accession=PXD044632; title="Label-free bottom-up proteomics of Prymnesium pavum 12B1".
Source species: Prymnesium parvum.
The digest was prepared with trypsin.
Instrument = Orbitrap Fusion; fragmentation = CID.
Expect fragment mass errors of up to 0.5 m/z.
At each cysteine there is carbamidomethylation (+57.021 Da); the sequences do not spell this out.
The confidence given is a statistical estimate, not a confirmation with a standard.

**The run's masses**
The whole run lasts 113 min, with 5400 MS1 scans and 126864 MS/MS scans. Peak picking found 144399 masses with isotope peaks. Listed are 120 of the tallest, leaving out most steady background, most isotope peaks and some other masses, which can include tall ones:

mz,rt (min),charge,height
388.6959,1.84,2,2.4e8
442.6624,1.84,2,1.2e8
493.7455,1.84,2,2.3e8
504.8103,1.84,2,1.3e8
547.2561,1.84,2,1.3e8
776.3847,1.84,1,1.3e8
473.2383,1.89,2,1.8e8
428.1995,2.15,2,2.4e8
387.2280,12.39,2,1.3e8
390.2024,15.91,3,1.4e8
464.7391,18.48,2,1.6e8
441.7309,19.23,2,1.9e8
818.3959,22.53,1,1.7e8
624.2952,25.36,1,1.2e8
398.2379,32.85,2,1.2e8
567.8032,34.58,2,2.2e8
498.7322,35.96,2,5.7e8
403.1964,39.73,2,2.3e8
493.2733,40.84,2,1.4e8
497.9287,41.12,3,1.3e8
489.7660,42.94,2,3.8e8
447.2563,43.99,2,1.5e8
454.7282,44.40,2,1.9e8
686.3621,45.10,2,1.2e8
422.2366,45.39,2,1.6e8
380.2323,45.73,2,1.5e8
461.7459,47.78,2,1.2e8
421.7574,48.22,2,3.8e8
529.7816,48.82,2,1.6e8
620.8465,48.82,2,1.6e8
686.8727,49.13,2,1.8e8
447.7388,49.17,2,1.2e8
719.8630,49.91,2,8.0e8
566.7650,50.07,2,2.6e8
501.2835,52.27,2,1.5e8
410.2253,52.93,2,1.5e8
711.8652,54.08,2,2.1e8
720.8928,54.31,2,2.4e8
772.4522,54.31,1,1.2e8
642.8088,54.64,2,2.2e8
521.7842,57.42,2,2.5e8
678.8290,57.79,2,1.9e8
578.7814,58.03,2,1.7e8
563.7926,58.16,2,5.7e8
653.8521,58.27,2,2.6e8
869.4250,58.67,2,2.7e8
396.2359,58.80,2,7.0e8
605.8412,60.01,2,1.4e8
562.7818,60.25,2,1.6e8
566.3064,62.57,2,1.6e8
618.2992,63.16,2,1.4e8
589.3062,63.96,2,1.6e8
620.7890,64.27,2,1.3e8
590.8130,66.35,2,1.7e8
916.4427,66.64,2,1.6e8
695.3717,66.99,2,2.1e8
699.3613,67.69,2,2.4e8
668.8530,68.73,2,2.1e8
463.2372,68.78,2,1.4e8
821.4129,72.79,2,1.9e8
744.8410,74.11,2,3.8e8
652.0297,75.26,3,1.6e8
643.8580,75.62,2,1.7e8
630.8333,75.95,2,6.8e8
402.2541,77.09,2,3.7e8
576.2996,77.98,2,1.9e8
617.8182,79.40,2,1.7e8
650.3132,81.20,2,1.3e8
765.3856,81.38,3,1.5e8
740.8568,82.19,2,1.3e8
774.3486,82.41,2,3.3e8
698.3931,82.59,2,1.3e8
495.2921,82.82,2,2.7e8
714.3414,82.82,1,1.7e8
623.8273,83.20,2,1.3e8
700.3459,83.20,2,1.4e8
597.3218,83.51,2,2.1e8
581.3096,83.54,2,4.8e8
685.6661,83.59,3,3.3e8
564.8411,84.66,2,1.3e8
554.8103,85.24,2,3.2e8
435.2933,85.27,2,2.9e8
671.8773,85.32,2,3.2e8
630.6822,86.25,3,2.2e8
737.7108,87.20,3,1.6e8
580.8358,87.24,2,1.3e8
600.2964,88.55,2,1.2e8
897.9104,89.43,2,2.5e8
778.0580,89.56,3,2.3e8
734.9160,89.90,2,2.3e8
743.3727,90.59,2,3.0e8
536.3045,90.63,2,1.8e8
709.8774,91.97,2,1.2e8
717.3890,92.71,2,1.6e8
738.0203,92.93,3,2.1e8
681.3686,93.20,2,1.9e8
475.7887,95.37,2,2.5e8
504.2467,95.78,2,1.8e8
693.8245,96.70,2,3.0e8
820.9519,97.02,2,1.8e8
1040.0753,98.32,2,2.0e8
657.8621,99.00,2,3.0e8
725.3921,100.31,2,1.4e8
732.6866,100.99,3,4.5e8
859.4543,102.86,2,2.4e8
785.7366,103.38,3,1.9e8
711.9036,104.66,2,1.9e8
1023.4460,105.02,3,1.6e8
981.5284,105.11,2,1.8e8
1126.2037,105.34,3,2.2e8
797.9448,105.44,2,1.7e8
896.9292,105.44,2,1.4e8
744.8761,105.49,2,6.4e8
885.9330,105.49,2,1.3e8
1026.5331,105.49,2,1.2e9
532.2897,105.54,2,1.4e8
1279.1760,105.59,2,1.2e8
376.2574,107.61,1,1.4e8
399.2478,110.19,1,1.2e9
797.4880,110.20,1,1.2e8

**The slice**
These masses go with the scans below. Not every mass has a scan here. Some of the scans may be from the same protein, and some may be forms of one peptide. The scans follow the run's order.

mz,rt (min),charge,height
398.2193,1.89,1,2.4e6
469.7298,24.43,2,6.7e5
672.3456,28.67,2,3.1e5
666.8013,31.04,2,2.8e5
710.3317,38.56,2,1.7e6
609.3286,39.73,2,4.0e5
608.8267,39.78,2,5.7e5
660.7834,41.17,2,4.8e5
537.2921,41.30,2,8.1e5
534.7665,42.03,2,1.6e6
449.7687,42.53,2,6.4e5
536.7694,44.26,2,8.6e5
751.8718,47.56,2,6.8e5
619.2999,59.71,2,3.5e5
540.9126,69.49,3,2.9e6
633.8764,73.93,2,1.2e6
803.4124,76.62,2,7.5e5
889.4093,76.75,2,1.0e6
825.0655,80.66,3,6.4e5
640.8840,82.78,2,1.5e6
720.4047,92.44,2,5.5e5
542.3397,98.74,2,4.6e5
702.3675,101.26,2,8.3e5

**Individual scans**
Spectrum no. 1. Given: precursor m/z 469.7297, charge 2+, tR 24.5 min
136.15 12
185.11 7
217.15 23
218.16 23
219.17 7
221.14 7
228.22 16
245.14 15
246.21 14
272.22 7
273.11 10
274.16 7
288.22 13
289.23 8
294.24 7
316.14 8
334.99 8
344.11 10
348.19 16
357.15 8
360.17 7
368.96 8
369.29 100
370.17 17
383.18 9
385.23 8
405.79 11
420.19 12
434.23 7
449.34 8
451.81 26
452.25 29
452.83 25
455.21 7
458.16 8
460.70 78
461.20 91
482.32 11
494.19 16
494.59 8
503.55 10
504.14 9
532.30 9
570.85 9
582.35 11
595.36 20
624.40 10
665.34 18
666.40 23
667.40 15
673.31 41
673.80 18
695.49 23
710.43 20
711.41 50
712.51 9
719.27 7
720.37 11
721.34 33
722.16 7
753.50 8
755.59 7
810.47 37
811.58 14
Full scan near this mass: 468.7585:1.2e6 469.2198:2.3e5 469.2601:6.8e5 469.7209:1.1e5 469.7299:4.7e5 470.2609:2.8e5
Putative peptide: GAGSAEATFK
P(correct): 75%
Other contenders: none close
From: PKZILLA-1 giant polyketide synthase (PKZILLA-1, A0AB34IYJ6), if the peptide is right
Peak labels: {"461.20": "precursor-H2O^2", "810.47": "y8", "666.40": "y6", "595.36": "y5", "245.14": "a4", "811.58": "y8 isotope", "405.79": "y8^2", "273.11": "b4", "344.11": "b5", "449.34": "y4-NH3", "753.50": "y7", "294.24": "y2", "455.21": "b6-H2O"}

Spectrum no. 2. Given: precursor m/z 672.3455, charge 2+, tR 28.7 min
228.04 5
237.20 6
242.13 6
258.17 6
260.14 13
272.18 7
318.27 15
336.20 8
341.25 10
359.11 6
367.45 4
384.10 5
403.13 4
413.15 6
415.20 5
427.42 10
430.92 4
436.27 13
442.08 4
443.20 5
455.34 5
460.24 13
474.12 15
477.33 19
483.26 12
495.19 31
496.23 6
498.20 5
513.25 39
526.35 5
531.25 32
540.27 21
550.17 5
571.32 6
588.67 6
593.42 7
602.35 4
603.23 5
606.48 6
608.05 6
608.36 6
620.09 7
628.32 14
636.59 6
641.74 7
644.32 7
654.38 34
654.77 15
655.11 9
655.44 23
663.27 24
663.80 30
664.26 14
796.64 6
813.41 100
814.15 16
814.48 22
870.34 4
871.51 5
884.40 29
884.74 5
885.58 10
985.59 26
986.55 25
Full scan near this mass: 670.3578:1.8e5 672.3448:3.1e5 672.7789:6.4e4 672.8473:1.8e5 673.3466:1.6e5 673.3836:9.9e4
Putative peptide: SASLTAPNGAAQQK
P(correct): 99%
Other contenders: none close
From: PKZILLA-1 giant polyketide synthase (PKZILLA-1, A0AB34IYJ6)
Peak labels: {"813.41": "y8", "513.25": "b6-H2O", "531.25": "b6", "884.40": "y9", "985.59": "y10", "663.27": "precursor-H2O^2", "474.12": "y4", "628.32": "b7", "460.24": "b5", "341.25": "b4-H2O", "593.42": "y12^2", "359.11": "b4", "258.17": "y2-NH3", "228.04": "b3-H2O", "403.13": "y3", "602.35": "y6", "870.34": "b10"}

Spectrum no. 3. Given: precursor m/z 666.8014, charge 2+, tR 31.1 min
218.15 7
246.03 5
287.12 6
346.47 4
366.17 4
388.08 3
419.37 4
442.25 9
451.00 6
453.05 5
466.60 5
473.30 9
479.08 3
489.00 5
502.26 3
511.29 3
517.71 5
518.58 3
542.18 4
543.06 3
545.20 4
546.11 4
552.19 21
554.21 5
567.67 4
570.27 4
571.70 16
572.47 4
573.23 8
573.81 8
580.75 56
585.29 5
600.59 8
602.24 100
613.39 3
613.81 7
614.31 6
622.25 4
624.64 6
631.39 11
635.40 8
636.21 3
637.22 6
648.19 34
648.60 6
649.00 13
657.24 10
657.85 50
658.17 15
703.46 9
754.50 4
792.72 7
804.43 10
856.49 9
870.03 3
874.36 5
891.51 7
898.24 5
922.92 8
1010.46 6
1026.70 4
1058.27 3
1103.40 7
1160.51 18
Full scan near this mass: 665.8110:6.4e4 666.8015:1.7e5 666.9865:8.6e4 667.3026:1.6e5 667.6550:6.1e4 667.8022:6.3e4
Putative peptide: ATGPDSTDDNLAR
P(correct): 99%
Other contenders: none close
From: PKZILLA-1 giant polyketide synthase (PKZILLA-1, A0AB34IYJ6)
Peak labels: {"580.75": "y11^2", "657.85": "precursor-H2O^2", "552.19": "y10^2", "1160.51": "y11", "571.70": "y11-H2O^2", "631.39": "y12^2", "804.43": "y7", "473.30": "y4", "442.25": "b5", "703.46": "y6", "891.51": "y8", "874.36": "y8-NH3", "570.27": "y5-H2O", "511.29": "b6-H2O"}

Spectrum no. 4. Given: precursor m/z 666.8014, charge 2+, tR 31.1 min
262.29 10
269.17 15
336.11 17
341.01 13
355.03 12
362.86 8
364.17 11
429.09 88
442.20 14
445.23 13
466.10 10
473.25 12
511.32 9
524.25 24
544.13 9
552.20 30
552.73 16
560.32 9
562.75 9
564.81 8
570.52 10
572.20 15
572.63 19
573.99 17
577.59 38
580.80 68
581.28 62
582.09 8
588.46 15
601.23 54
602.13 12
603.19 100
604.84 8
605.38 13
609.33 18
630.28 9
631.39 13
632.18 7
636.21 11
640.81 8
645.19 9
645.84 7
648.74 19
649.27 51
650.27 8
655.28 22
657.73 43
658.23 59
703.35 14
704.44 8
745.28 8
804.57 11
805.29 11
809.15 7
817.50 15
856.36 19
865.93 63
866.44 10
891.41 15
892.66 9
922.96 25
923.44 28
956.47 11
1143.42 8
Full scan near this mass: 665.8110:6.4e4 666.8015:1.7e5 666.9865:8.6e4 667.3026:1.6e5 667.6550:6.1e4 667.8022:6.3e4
The same precursor as scan 3 and at about the same time. The peaks in common include that scan's b5, y4, y6, y7, y8, y10^2, y11^2 and y12^2.
Putative peptide: ATGPDSTDDNLAR
P(correct): 99%
Other contenders: none close
From: PKZILLA-1 giant polyketide synthase (PKZILLA-1, A0AB34IYJ6)
Peak labels: {"580.80": "y11^2", "658.23": "precursor-H2O^2", "552.20": "y10^2", "588.46": "y5", "891.41": "y8", "703.35": "y6", "442.20": "b5", "631.39": "y12^2", "473.25": "y4", "804.57": "y7", "956.47": "b10-H2O", "511.32": "b6-H2O", "630.28": "b7", "745.28": "b8", "1143.42": "y11-NH3", "704.44": "y6 isotope"}

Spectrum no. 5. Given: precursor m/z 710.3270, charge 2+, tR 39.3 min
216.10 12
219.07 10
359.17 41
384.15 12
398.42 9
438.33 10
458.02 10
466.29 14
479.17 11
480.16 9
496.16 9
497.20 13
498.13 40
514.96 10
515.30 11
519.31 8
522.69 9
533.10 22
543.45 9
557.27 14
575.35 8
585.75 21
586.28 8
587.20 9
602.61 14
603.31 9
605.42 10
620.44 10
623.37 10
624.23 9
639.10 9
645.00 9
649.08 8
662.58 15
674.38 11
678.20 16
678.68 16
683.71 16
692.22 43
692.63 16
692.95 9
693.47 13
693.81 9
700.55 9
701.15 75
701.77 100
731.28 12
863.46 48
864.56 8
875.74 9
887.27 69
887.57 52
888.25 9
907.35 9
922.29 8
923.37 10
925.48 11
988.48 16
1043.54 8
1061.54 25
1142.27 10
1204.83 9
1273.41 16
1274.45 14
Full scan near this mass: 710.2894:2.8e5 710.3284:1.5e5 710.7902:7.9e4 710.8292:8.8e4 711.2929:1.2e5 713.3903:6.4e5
Putative peptide: NTDTTPTCGLSPR
P(correct): 90%
Other contenders: none close
From: PKZILLA-1 giant polyketide synthase (PKZILLA-1, A0AB34IYJ6)
Peak labels: {"701.77": "precursor-H2O^2", "887.27": "y8", "359.17": "y3", "1061.54": "b10", "533.10": "b5", "988.48": "y9", "731.28": "b7", "216.10": "b2", "515.30": "b5-H2O", "1043.54": "b10-H2O"}

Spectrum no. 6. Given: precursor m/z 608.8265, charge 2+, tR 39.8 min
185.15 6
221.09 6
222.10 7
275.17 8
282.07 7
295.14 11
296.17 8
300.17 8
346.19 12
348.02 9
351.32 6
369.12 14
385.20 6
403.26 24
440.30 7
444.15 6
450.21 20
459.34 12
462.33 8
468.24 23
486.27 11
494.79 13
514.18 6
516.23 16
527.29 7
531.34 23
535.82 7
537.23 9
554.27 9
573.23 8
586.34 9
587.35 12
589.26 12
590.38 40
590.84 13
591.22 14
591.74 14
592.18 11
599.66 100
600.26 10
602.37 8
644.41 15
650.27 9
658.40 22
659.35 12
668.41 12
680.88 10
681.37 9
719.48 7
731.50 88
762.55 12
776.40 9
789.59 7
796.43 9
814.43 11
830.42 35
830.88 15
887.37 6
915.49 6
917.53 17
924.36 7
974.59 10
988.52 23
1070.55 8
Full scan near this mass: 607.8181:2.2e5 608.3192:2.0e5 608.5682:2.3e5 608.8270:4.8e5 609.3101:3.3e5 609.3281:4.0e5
Putative peptide: EVASVSIQGAQK
P(correct): 99%
Other contenders: none close
From: PKZILLA-1 giant polyketide synthase (PKZILLA-1, A0AB34IYJ6)
Peak labels: {"599.66": "precursor-H2O^2", "731.50": "y7", "830.42": "y8", "403.26": "y4", "531.34": "y5", "988.52": "y10", "468.24": "b5-H2O", "658.40": "a7", "917.53": "y9", "644.41": "y6", "369.12": "b4-H2O", "494.79": "y10^2", "668.41": "b7-H2O", "346.19": "y3", "459.34": "y9^2", "486.27": "b5", "814.43": "b8", "796.43": "b8-H2O", "275.17": "y2", "1070.55": "b11", "300.17": "b3", "573.23": "b6", "282.07": "b3-H2O", "924.36": "b10-H2O", "385.20": "y4-H2O"}

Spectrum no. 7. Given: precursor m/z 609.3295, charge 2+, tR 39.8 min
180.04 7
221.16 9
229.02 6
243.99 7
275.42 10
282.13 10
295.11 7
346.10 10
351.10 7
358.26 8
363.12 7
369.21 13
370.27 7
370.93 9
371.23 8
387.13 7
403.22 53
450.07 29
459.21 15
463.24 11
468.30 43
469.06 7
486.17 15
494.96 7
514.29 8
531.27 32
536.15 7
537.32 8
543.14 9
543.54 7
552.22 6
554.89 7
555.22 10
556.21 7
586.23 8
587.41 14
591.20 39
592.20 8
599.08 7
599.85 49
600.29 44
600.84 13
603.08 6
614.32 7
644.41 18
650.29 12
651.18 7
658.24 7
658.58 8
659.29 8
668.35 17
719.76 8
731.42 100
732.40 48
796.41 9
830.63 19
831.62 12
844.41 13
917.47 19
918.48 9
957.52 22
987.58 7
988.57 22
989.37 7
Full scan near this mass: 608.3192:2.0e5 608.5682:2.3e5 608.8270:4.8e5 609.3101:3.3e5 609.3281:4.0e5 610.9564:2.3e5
Putative peptide: EVASVSIQGAQK as its M+1 isotope
P(correct): 99%
Other contenders: none close
From: PKZILLA-1 giant polyketide synthase (PKZILLA-1, A0AB34IYJ6)
Peak labels: {"731.42": "y7", "403.22": "y4", "599.85": "precursor-H2O^2", "732.40": "y7 isotope", "468.30": "b5-H2O", "531.27": "y5", "988.57": "y10", "917.47": "y9", "644.41": "y6", "668.35": "b7-H2O", "459.21": "y9^2", "486.17": "b5", "369.21": "b4-H2O", "282.13": "b3-H2O", "555.22": "b6-H2O", "346.10": "y3", "796.41": "b8-H2O", "918.48": "y9 isotope", "514.29": "y5-NH3", "989.37": "y10 isotope", "494.96": "y10^2", "387.13": "b4", "229.02": "b2"}

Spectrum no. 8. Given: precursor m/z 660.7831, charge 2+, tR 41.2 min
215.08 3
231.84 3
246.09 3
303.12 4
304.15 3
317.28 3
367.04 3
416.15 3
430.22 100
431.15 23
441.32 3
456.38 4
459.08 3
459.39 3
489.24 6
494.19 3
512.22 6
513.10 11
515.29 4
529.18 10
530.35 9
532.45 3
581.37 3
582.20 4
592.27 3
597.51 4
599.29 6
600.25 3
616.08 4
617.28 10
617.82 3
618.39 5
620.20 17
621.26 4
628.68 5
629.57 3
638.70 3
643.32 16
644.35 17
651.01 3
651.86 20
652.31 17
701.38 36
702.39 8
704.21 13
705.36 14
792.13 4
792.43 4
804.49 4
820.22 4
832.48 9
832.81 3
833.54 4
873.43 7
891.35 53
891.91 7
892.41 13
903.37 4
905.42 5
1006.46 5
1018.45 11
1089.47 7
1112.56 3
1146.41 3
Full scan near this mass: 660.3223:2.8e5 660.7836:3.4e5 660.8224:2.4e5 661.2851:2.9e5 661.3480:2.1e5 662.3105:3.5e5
Putative peptide: ACADAMGDVP(+15.99)AAR
P(correct): 85%
Other contenders: none close
From: PKZILLA-1 giant polyketide synthase (PKZILLA-1, A0AB34IYJ6)
Peak labels: {"430.22": "y4", "891.35": "b9", "701.38": "y7", "431.15": "y4 isotope", "651.86": "precursor-H2O^2", "644.35": "y6", "620.20": "b6", "1018.45": "y10", "529.18": "y5", "832.48": "y8", "702.39": "y7 isotope", "1089.47": "y11", "512.22": "y5-NH3", "489.24": "b5", "903.37": "y9", "303.12": "b3", "621.26": "b6 isotope", "1146.41": "b12", "592.27": "a6", "317.28": "y3", "246.09": "y2"}

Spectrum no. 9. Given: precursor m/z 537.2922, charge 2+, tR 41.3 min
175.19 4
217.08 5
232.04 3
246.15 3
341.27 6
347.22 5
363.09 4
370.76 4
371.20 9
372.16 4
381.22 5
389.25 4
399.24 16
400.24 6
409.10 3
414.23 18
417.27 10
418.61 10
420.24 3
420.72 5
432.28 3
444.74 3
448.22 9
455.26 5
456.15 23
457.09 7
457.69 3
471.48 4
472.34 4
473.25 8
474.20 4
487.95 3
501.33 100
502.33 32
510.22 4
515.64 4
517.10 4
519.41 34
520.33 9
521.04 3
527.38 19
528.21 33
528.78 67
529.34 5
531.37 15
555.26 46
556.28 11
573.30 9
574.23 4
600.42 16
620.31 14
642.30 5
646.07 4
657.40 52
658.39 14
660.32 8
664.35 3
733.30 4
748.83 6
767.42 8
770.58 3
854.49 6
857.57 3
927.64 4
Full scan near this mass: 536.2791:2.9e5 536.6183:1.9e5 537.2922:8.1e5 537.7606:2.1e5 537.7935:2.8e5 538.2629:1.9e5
Putative peptide: ESSLGVSPAVK
P(correct): 99%
Other contenders: none close
From: PKZILLA-1 giant polyketide synthase (PKZILLA-1, A0AB34IYJ6)
Peak labels: {"501.33": "y5", "528.78": "precursor-H2O^2", "657.40": "y7", "555.26": "b6-H2O", "502.33": "y5 isotope", "456.15": "b5-H2O", "414.23": "y4", "600.42": "y6", "399.24": "b4-H2O", "658.39": "y7 isotope", "556.28": "b6-H2O isotope", "417.27": "b4", "573.30": "b6", "473.25": "y10^2", "660.32": "b7", "457.09": "b5-H2O isotope", "400.24": "b4-H2O isotope", "642.30": "b7-H2O", "217.08": "b2", "389.25": "a4", "574.23": "b6 isotope", "770.58": "y8", "857.57": "y9", "246.15": "y2"}

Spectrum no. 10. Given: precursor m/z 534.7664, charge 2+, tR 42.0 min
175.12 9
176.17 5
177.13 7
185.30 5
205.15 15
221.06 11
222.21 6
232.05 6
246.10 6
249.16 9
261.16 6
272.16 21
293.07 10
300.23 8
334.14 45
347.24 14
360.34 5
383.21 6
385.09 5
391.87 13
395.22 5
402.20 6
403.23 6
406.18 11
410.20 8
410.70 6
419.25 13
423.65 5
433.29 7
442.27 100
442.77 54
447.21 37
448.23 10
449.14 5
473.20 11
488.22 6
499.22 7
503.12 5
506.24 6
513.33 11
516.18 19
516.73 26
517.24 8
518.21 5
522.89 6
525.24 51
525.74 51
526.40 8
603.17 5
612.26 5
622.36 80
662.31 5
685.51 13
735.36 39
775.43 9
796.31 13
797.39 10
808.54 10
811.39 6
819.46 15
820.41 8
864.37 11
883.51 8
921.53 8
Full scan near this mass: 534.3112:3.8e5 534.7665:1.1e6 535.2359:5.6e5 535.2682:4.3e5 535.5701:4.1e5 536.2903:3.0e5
Putative peptide: FGELSSTTAR
P(correct): 99%
Other contenders: none close
From: PKZILLA-1 giant polyketide synthase (PKZILLA-1, A0AB34IYJ6)
Peak labels: {"622.36": "y6", "525.74": "precursor-H2O^2", "334.14": "b3", "735.36": "y7", "447.21": "b4", "516.18": "b5-H2O", "205.15": "b2", "347.24": "y3", "419.25": "a4", "864.37": "y8", "448.23": "y4", "175.12": "y1", "921.53": "y9", "177.13": "a2", "506.24": "a5", "246.10": "y2"}

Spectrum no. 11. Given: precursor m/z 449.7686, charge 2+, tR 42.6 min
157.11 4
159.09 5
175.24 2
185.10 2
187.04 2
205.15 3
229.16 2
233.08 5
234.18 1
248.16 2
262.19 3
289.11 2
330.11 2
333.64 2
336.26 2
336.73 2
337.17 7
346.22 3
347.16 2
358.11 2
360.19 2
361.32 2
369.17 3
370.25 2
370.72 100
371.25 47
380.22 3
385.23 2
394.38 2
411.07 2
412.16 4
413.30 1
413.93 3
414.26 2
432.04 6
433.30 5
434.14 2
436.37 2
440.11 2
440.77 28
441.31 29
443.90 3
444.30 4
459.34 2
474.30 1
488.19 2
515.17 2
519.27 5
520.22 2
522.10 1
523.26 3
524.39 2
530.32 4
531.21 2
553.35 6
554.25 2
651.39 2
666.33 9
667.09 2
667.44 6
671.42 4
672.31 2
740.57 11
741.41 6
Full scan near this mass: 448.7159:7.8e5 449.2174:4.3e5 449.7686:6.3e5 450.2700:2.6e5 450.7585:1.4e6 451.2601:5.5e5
Putative peptide: ASPIALGAAK
P(correct): 99%
Other contenders: none close
From: PKZILLA-1 giant polyketide synthase (PKZILLA-1, A0AB34IYJ6)
Peak labels: {"370.72": "y8^2", "440.77": "precursor-H2O^2", "740.57": "y8", "741.41": "y8 isotope", "553.35": "b6", "159.09": "b2", "530.32": "y6", "346.22": "y4", "369.17": "b4", "414.26": "y9^2", "554.25": "b6 isotope", "531.21": "y6 isotope"}

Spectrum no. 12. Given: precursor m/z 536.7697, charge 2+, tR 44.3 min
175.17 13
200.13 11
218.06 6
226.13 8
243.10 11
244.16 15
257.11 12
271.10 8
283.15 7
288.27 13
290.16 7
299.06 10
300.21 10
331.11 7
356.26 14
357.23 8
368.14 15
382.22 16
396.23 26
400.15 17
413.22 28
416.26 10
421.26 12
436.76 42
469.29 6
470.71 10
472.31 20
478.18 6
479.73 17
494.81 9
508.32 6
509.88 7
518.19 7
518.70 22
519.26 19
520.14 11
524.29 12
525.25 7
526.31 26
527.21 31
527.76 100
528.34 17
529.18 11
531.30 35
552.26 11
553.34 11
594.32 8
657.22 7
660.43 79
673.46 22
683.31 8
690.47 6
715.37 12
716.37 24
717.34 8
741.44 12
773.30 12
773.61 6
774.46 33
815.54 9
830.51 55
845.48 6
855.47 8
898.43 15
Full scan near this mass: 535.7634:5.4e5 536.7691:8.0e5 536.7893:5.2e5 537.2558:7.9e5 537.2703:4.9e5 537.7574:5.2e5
Putative peptide: GGQGLEDQLR
P(correct): 99%
Other contenders: none close
From: PKZILLA-1 giant polyketide synthase (PKZILLA-1, A0AB34IYJ6)
Peak labels: {"527.76": "precursor-H2O^2", "660.43": "y5", "830.51": "y7", "531.30": "y4", "413.22": "b5", "396.23": "b5-NH3", "898.43": "b9", "175.17": "y1", "288.27": "y2", "524.29": "b6-H2O", "243.10": "b3", "300.21": "b4", "416.26": "y3", "226.13": "b3-NH3", "283.15": "b4-NH3", "657.22": "b7", "773.61": "y6", "508.32": "y9^2"}

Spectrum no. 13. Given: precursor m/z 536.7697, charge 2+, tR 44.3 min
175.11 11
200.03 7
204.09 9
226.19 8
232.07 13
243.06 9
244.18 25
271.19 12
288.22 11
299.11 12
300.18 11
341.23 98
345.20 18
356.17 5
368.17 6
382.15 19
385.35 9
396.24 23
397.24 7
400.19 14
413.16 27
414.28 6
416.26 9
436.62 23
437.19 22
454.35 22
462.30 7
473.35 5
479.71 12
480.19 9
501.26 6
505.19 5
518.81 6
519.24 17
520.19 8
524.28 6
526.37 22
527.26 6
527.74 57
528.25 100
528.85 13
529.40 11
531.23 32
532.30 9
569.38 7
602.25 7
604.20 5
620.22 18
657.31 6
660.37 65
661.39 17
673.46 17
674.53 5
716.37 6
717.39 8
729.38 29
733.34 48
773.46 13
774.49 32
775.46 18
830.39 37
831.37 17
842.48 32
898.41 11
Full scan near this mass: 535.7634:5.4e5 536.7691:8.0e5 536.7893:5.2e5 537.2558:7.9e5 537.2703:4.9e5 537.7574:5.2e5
Same precursor as scan 12 and at about the same time. Shared peaks include that scan's b9, y1, y2, y3, y4, y5, y6 and y7.
Putative peptide: GGQGLEDQLR
P(correct): 99%
Other contenders: none close
From: PKZILLA-1 giant polyketide synthase (PKZILLA-1, A0AB34IYJ6)
Peak labels: {"660.37": "y5", "527.74": "precursor-H2O^2", "830.39": "y7", "531.23": "y4", "413.16": "b5", "396.24": "b5-NH3", "831.37": "y7 isotope", "661.39": "y5 isotope", "773.46": "y6", "271.19": "y2-NH3", "479.71": "y8^2", "288.22": "y2", "898.41": "b9", "175.11": "y1", "416.26": "y3", "532.30": "y4 isotope", "243.06": "b3", "226.19": "b3-NH3", "397.24": "b5-NH3 isotope", "414.28": "b5 isotope", "657.31": "b7", "524.28": "b6-H2O"}

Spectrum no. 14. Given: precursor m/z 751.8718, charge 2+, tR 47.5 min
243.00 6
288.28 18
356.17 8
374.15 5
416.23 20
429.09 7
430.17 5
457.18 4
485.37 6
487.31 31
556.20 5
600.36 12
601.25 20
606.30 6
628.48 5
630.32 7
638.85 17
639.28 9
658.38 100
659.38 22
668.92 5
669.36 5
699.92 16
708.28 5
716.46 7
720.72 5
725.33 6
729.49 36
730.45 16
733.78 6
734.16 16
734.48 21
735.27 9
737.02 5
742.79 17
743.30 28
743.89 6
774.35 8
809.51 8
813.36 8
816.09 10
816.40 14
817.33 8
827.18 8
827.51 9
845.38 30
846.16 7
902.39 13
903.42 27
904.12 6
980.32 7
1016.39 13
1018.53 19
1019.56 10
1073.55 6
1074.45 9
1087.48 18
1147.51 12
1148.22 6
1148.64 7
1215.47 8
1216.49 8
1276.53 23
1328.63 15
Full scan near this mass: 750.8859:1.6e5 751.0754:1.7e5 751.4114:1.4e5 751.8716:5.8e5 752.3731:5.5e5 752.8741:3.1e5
Putative peptide: LIEEDSSAGNAQLR
P(correct): 99%
Other contenders: none close
From: PKZILLA-1 giant polyketide synthase (PKZILLA-1, A0AB34IYJ6)
Peak labels: {"658.38": "y6", "729.49": "y7", "487.31": "y4", "845.38": "b8", "903.42": "y9", "1276.53": "y12", "659.38": "y6 isotope", "416.23": "y3", "601.25": "y5", "1018.53": "y10", "288.28": "y2", "1087.48": "b11", "638.85": "y12^2", "742.79": "precursor-H2O^2", "730.45": "y7 isotope", "1328.63": "b13", "816.40": "y8", "1016.39": "b10", "902.39": "b9", "600.36": "b5", "1147.51": "y11", "1019.56": "y10 isotope", "774.35": "b7", "1215.47": "b12", "356.17": "b3", "485.37": "b4", "669.36": "b6-H2O", "457.18": "a4"}

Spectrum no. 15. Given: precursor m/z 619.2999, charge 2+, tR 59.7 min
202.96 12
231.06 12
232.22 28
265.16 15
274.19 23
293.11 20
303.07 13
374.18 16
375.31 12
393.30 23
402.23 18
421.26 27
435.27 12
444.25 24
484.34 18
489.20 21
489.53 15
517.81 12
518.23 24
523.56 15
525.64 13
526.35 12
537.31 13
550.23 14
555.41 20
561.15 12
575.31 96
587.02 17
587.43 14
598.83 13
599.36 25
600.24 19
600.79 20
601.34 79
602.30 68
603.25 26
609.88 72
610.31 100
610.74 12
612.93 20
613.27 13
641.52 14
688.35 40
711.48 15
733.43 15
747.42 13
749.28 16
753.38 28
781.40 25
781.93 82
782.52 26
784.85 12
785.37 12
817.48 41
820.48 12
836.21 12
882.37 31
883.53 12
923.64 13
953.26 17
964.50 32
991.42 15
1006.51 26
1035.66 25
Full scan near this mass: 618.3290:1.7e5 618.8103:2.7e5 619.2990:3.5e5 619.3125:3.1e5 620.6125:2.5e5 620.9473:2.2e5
Putative peptide: MAAFEAQSGIGR
P(correct): 99%
Other contenders: none close
From: PKZILLA-1 giant polyketide synthase (PKZILLA-1, A0AB34IYJ6)
Peak labels: {"610.31": "precursor-H2O^2", "817.48": "y8", "688.35": "y7", "964.50": "y9", "232.22": "y2", "421.26": "b4", "1006.51": "b10", "599.36": "y6-H2O", "1035.66": "y10", "393.30": "a4", "274.19": "b3", "489.20": "y5", "402.23": "y4", "550.23": "b5"}

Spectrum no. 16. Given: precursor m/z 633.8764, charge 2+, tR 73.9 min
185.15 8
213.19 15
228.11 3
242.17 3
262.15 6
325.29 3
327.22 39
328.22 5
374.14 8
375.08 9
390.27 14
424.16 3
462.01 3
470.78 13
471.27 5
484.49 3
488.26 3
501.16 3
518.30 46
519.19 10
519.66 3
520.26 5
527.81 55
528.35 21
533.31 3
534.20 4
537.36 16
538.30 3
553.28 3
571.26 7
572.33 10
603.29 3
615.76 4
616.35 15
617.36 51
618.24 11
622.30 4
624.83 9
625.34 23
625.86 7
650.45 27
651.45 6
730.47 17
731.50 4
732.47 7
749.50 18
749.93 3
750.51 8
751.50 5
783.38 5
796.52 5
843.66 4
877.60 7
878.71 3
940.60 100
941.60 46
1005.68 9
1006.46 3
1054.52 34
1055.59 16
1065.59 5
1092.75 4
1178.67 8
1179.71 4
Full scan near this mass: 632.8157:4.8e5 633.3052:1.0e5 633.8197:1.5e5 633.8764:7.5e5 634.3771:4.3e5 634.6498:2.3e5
Putative peptide: VLNPLLVQQSR
P(correct): 99%
Other contenders: none close
From: PKZILLA-1 giant polyketide synthase (PKZILLA-1, A0AB34IYJ6)
Peak labels: {"940.60": "y8", "527.81": "y9^2", "617.36": "y5", "941.60": "y8 isotope", "518.30": "y4", "327.22": "b3", "1054.52": "y9", "650.45": "b6", "749.50": "b7", "730.47": "y6", "537.36": "b5", "1055.59": "y9 isotope", "213.19": "b2", "390.27": "y3", "470.78": "y8^2", "618.24": "y5 isotope", "519.19": "y4 isotope", "624.83": "precursor-H2O^2", "1005.68": "b9", "185.15": "a2", "732.47": "b7-NH3", "877.60": "b8", "262.15": "y2", "651.45": "b6 isotope", "843.66": "y7", "1092.75": "b10", "538.30": "b5 isotope", "878.71": "b8 isotope", "424.16": "b4"}

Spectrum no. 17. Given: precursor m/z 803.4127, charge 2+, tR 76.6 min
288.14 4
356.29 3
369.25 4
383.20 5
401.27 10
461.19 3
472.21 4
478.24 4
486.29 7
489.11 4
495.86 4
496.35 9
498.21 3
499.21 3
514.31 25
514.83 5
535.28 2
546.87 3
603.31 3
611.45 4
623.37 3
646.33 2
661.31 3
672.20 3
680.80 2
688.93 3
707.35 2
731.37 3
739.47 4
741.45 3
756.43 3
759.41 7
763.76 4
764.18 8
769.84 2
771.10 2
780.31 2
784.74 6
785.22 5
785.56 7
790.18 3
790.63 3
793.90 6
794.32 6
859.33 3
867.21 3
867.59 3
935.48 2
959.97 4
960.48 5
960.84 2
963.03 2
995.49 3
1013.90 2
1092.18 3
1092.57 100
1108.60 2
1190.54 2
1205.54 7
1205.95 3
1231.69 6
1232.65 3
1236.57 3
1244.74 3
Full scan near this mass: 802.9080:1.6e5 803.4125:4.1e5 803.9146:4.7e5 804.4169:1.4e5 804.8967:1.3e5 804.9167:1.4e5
Putative peptide: SSLLLPGASTQSMASR
P(correct): 90%
Other contenders: none close
From: PKZILLA-1 giant polyketide synthase (PKZILLA-1, A0AB34IYJ6)
Peak labels: {"1092.57": "y11", "514.31": "b5", "401.27": "b4", "496.35": "b5-H2O", "1205.54": "y12", "486.29": "a5", "383.20": "b4-H2O", "611.45": "b6", "288.14": "b3", "739.47": "b8", "995.49": "y10", "498.21": "y10^2", "603.31": "y12^2", "661.31": "y6-H2O", "780.31": "y7"}

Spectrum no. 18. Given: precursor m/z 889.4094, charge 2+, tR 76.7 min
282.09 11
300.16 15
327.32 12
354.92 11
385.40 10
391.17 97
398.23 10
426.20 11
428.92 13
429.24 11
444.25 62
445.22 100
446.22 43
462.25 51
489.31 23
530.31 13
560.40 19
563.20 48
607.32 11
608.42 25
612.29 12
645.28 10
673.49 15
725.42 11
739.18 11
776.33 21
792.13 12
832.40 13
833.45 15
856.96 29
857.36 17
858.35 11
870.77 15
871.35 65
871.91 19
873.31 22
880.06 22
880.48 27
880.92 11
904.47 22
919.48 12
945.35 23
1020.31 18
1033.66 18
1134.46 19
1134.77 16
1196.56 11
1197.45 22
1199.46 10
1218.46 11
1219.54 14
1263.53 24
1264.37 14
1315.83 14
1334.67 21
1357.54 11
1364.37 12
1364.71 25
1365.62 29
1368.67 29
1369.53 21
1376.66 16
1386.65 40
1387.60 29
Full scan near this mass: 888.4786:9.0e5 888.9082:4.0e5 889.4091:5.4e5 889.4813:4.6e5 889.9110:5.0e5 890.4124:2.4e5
Putative peptide: LLGCDADEACIASGAVR
P(correct): 99%
Other contenders: none close
From: Uncharacterized protein (AB1Y20_005800, A0AB34J284)
Peak labels: {"444.25": "b4", "880.48": "precursor-H2O^2", "489.31": "y5", "945.35": "b9", "904.47": "y9", "1334.67": "y13", "776.33": "y15^2", "560.40": "y6", "1033.66": "y10", "1376.66": "b13", "673.49": "y7", "833.45": "y8", "1219.54": "y12", "612.29": "b6-H2O", "327.32": "y3-H2O", "1218.46": "b11", "426.20": "b4-H2O"}

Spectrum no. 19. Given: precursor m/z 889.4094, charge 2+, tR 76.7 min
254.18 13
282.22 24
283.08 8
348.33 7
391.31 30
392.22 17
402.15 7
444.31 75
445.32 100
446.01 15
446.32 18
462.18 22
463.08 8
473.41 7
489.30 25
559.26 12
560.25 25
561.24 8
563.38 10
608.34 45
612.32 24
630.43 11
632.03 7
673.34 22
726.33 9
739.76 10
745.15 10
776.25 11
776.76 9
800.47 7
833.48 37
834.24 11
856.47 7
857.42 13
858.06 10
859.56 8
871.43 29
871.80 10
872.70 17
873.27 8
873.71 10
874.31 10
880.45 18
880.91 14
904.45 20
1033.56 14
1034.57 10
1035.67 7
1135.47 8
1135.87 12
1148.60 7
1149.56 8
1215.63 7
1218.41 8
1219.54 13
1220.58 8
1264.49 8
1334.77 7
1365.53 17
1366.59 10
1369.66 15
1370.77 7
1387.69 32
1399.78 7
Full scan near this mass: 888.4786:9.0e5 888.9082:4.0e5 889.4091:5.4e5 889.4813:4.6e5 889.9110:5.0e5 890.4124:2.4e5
The same precursor as scan 18 and at about the same time. Recurring here: that scan's y6, y7, y8, y9, y10, y12, y13 and y15^2.
Putative peptide: LLGCDADEACIASGAVR
P(correct): 99%
Other contenders: none close
From: Uncharacterized protein (AB1Y20_005800, A0AB34J284)
Peak labels: {"444.31": "b4", "833.48": "y8", "489.30": "y5", "560.25": "y6", "612.32": "b6-H2O", "673.34": "y7", "904.45": "y9", "880.45": "precursor-H2O^2", "1033.56": "y10", "1219.54": "y12", "559.26": "b5", "630.43": "b6", "776.25": "y15^2", "874.31": "b8", "1034.57": "y10 isotope", "1220.58": "y12 isotope", "1218.41": "b11", "561.24": "y6 isotope", "1148.60": "y11", "856.47": "b8-H2O", "402.15": "y4", "1334.77": "y13"}

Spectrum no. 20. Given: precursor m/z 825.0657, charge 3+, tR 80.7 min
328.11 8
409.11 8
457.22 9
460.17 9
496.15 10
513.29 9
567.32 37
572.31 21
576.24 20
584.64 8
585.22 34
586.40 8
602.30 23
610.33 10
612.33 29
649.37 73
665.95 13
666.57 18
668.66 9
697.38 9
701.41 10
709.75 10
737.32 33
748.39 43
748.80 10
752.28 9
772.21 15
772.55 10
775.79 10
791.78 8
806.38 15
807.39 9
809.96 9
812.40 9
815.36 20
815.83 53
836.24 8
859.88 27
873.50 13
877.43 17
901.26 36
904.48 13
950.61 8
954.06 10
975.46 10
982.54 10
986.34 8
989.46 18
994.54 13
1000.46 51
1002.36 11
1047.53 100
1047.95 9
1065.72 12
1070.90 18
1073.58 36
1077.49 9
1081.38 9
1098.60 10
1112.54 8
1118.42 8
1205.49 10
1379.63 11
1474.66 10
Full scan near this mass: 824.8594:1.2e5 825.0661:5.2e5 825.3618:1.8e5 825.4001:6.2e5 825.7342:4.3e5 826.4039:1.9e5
Putative peptide: AEAHGTGTALGDPTEAGSLAVAYGTR
P(correct): 90%
Other contenders: none close
From: PKZILLA-1 giant polyketide synthase (PKZILLA-1, A0AB34IYJ6)
Peak labels: {"649.37": "y6-NH3", "567.32": "y5 or b6", "737.32": "y7", "859.88": "b19-H2O^2", "989.46": "b22^2", "1070.90": "b23^2", "994.54": "y10", "904.48": "b20^2", "1065.72": "y11", "496.15": "y4", "954.06": "y20^2 or b21^2", "1081.38": "b12", "812.40": "b18^2", "409.11": "b4"}

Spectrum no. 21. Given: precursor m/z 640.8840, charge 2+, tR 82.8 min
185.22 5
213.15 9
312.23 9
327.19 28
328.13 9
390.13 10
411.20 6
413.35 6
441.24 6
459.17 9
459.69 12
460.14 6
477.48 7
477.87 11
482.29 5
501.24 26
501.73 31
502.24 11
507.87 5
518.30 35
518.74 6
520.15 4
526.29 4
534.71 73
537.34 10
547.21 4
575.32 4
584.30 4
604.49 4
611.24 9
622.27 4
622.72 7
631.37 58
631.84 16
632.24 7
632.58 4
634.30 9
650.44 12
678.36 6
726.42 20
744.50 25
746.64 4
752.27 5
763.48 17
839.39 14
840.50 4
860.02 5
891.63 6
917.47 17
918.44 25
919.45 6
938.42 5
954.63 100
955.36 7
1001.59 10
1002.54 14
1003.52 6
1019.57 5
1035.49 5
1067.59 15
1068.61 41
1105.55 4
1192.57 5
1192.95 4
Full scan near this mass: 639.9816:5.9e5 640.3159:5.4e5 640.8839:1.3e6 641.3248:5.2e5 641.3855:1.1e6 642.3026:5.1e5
Putative peptide: VLNPLLLQQSR
P(correct): 99%
Other contenders: none close
From: PKZILLA-1 giant polyketide synthase (PKZILLA-1, A0AB34IYJ6)
Peak labels: {"954.63": "y8", "534.71": "y9^2", "631.37": "y5", "1068.61": "y9", "518.30": "y4", "327.19": "b3", "501.24": "y4-NH3", "744.50": "y6", "726.42": "y6-H2O", "763.48": "b7", "631.84": "precursor-H2O^2", "1002.54": "b9-NH3", "650.44": "b6", "477.87": "y8^2", "1001.59": "b9-H2O", "390.13": "y3", "537.34": "b5", "213.15": "b2", "1003.52": "b9-NH3 isotope", "891.63": "b8", "185.22": "a2", "1019.57": "b9", "746.64": "b7-NH3"}

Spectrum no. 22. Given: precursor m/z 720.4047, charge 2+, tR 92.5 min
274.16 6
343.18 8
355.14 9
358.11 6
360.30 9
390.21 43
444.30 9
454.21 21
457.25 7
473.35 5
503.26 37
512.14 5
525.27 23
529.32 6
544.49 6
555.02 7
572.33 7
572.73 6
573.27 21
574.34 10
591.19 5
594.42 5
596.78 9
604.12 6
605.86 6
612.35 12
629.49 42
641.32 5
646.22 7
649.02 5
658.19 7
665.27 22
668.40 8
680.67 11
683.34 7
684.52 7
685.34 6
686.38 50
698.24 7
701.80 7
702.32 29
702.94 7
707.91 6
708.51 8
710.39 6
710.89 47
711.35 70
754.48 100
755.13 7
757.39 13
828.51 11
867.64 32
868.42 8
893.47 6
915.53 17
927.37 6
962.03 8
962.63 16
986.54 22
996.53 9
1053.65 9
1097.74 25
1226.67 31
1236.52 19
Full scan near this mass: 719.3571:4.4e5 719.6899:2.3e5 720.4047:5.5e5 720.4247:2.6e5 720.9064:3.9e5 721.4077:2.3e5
Putative peptide: NVETEIPLALGGVK
P(correct): 99%
Other contenders: none close
From: PKZILLA-1 giant polyketide synthase (PKZILLA-1, A0AB34IYJ6)
Peak labels: {"754.48": "y8", "711.35": "precursor-H2O^2", "686.38": "b6", "867.64": "y9", "1226.67": "y12", "1097.74": "y11", "573.27": "b5", "574.34": "b5 isotope", "444.30": "b4", "360.30": "y4", "996.53": "y10", "668.40": "b6-H2O", "343.18": "b3", "544.49": "y6", "473.35": "y5"}

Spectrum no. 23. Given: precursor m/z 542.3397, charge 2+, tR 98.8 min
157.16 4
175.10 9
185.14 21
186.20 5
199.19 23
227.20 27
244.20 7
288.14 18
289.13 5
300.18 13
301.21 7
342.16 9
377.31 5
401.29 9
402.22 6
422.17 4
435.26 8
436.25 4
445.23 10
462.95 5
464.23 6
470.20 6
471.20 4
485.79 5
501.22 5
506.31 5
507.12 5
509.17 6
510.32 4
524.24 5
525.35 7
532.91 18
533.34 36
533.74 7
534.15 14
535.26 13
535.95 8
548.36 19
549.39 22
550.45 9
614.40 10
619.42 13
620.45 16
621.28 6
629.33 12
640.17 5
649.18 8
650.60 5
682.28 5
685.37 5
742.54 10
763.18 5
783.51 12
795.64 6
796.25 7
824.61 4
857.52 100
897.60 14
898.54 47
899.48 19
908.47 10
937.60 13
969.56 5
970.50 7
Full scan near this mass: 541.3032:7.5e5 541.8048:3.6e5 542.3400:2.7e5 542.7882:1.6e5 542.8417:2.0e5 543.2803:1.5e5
Putative peptide: ILDGALQLLK
P(correct): 98%
Other contenders: none close
From: PKZILLA-1 giant polyketide synthase (PKZILLA-1, A0AB34IYJ6)
Peak labels: {"857.52": "y8", "533.34": "precursor-H2O^2", "227.20": "b2", "199.19": "a2", "937.60": "b9", "614.40": "y5", "742.54": "y7", "342.16": "b3", "470.20": "b5", "501.22": "y4", "485.79": "y9^2", "824.61": "b8"}

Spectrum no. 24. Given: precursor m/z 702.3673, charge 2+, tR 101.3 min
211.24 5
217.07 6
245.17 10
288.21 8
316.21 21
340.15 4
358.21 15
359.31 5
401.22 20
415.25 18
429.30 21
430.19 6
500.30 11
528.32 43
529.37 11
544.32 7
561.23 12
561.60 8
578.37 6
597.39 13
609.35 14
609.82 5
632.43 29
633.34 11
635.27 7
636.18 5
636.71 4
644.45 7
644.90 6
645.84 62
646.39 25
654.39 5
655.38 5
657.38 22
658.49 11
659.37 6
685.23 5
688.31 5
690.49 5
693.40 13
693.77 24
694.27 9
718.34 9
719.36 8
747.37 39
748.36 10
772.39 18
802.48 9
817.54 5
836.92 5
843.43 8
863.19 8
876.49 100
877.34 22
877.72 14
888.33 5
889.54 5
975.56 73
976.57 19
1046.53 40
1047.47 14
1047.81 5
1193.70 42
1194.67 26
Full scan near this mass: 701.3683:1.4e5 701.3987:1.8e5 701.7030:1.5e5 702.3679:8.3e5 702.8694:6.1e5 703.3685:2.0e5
Putative peptide: LPFAVEDACLLR
P(correct): 99%
Other contenders: none close
From: PKZILLA-1 giant polyketide synthase (PKZILLA-1, A0AB34IYJ6)
Peak labels: {"876.49": "y7", "975.56": "y8", "645.84": "y11^2", "528.32": "b5", "1193.70": "y10", "1046.53": "y9", "747.37": "y6", "632.43": "y5", "1194.67": "y10 isotope", "657.38": "b6", "877.34": "y7 isotope", "429.30": "b4", "401.22": "y3 or a4", "976.57": "y8 isotope", "772.39": "b7", "358.21": "b3", "1047.47": "y9 isotope", "597.39": "y10^2", "693.40": "precursor-H2O^2", "561.23": "y4", "500.30": "a5", "633.34": "y5 isotope", "529.37": "b5 isotope", "658.49": "b6 isotope", "748.36": "y6 isotope", "843.43": "b8", "288.21": "y2", "544.32": "y4-NH3", "430.19": "b4 isotope", "359.31": "b3 isotope", "211.24": "b2", "340.15": "b3-H2O"}

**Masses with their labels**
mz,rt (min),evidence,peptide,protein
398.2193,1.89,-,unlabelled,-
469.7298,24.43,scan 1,GAGSAEATFK (uncertain),"PKZILLA-1, if the peptide is right"
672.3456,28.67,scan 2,SASLTAPNGAAQQK,PKZILLA-1
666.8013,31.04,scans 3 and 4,ATGPDSTDDNLAR,PKZILLA-1
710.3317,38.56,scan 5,NTDTTPTCGLSPR,PKZILLA-1
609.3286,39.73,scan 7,EVASVSIQGAQK as its M+1 isotope,PKZILLA-1
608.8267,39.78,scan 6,EVASVSIQGAQK,PKZILLA-1
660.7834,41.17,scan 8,ACADAMGDVP(+15.99)AAR,PKZILLA-1
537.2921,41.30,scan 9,ESSLGVSPAVK,PKZILLA-1
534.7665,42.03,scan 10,FGELSSTTAR,PKZILLA-1
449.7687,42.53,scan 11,ASPIALGAAK,PKZILLA-1
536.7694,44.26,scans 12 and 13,GGQGLEDQLR,PKZILLA-1
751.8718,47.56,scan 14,LIEEDSSAGNAQLR,PKZILLA-1
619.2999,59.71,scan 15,MAAFEAQSGIGR,PKZILLA-1
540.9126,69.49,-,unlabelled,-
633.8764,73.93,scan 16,VLNPLLVQQSR,PKZILLA-1
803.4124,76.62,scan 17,SSLLLPGASTQSMASR,PKZILLA-1
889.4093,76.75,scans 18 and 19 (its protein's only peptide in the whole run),LLGCDADEACIASGAVR,Uncharacterized protein (A0AB34J284) (rests on one peptide)
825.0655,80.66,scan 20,AEAHGTGTALGDPTEAGSLAVAYGTR,PKZILLA-1
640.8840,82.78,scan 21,VLNPLLLQQSR,PKZILLA-1
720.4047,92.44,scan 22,NVETEIPLALGGVK,PKZILLA-1
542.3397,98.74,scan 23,ILDGALQLLK,PKZILLA-1
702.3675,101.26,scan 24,LPFAVEDACLLR,PKZILLA-1

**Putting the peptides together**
- Scans 2, 3, 4, 5, 6, 7, 8, 9, 10, 11, 12, 13, 14, 15, 16, 17, 20, 21, 22, 23 and 24: 18 peptides of PKZILLA-1 giant polyketide synthase (PKZILLA-1, A0AB34IYJ6). These scans cover residues 5033-5042, 5491-5500, 5820-5829, 8965-8978, 10753-10764, 15082-15094, 15605-15616, 17488-17500, 18583-18593, 18757-18767, 19043-19054, 19943-19958, 20257-20270, 29813-29823, 30041-30053, 30309-30334, 30362-30375 and 39825-39834 of its 45212 residues. Scan 1 may belong here too.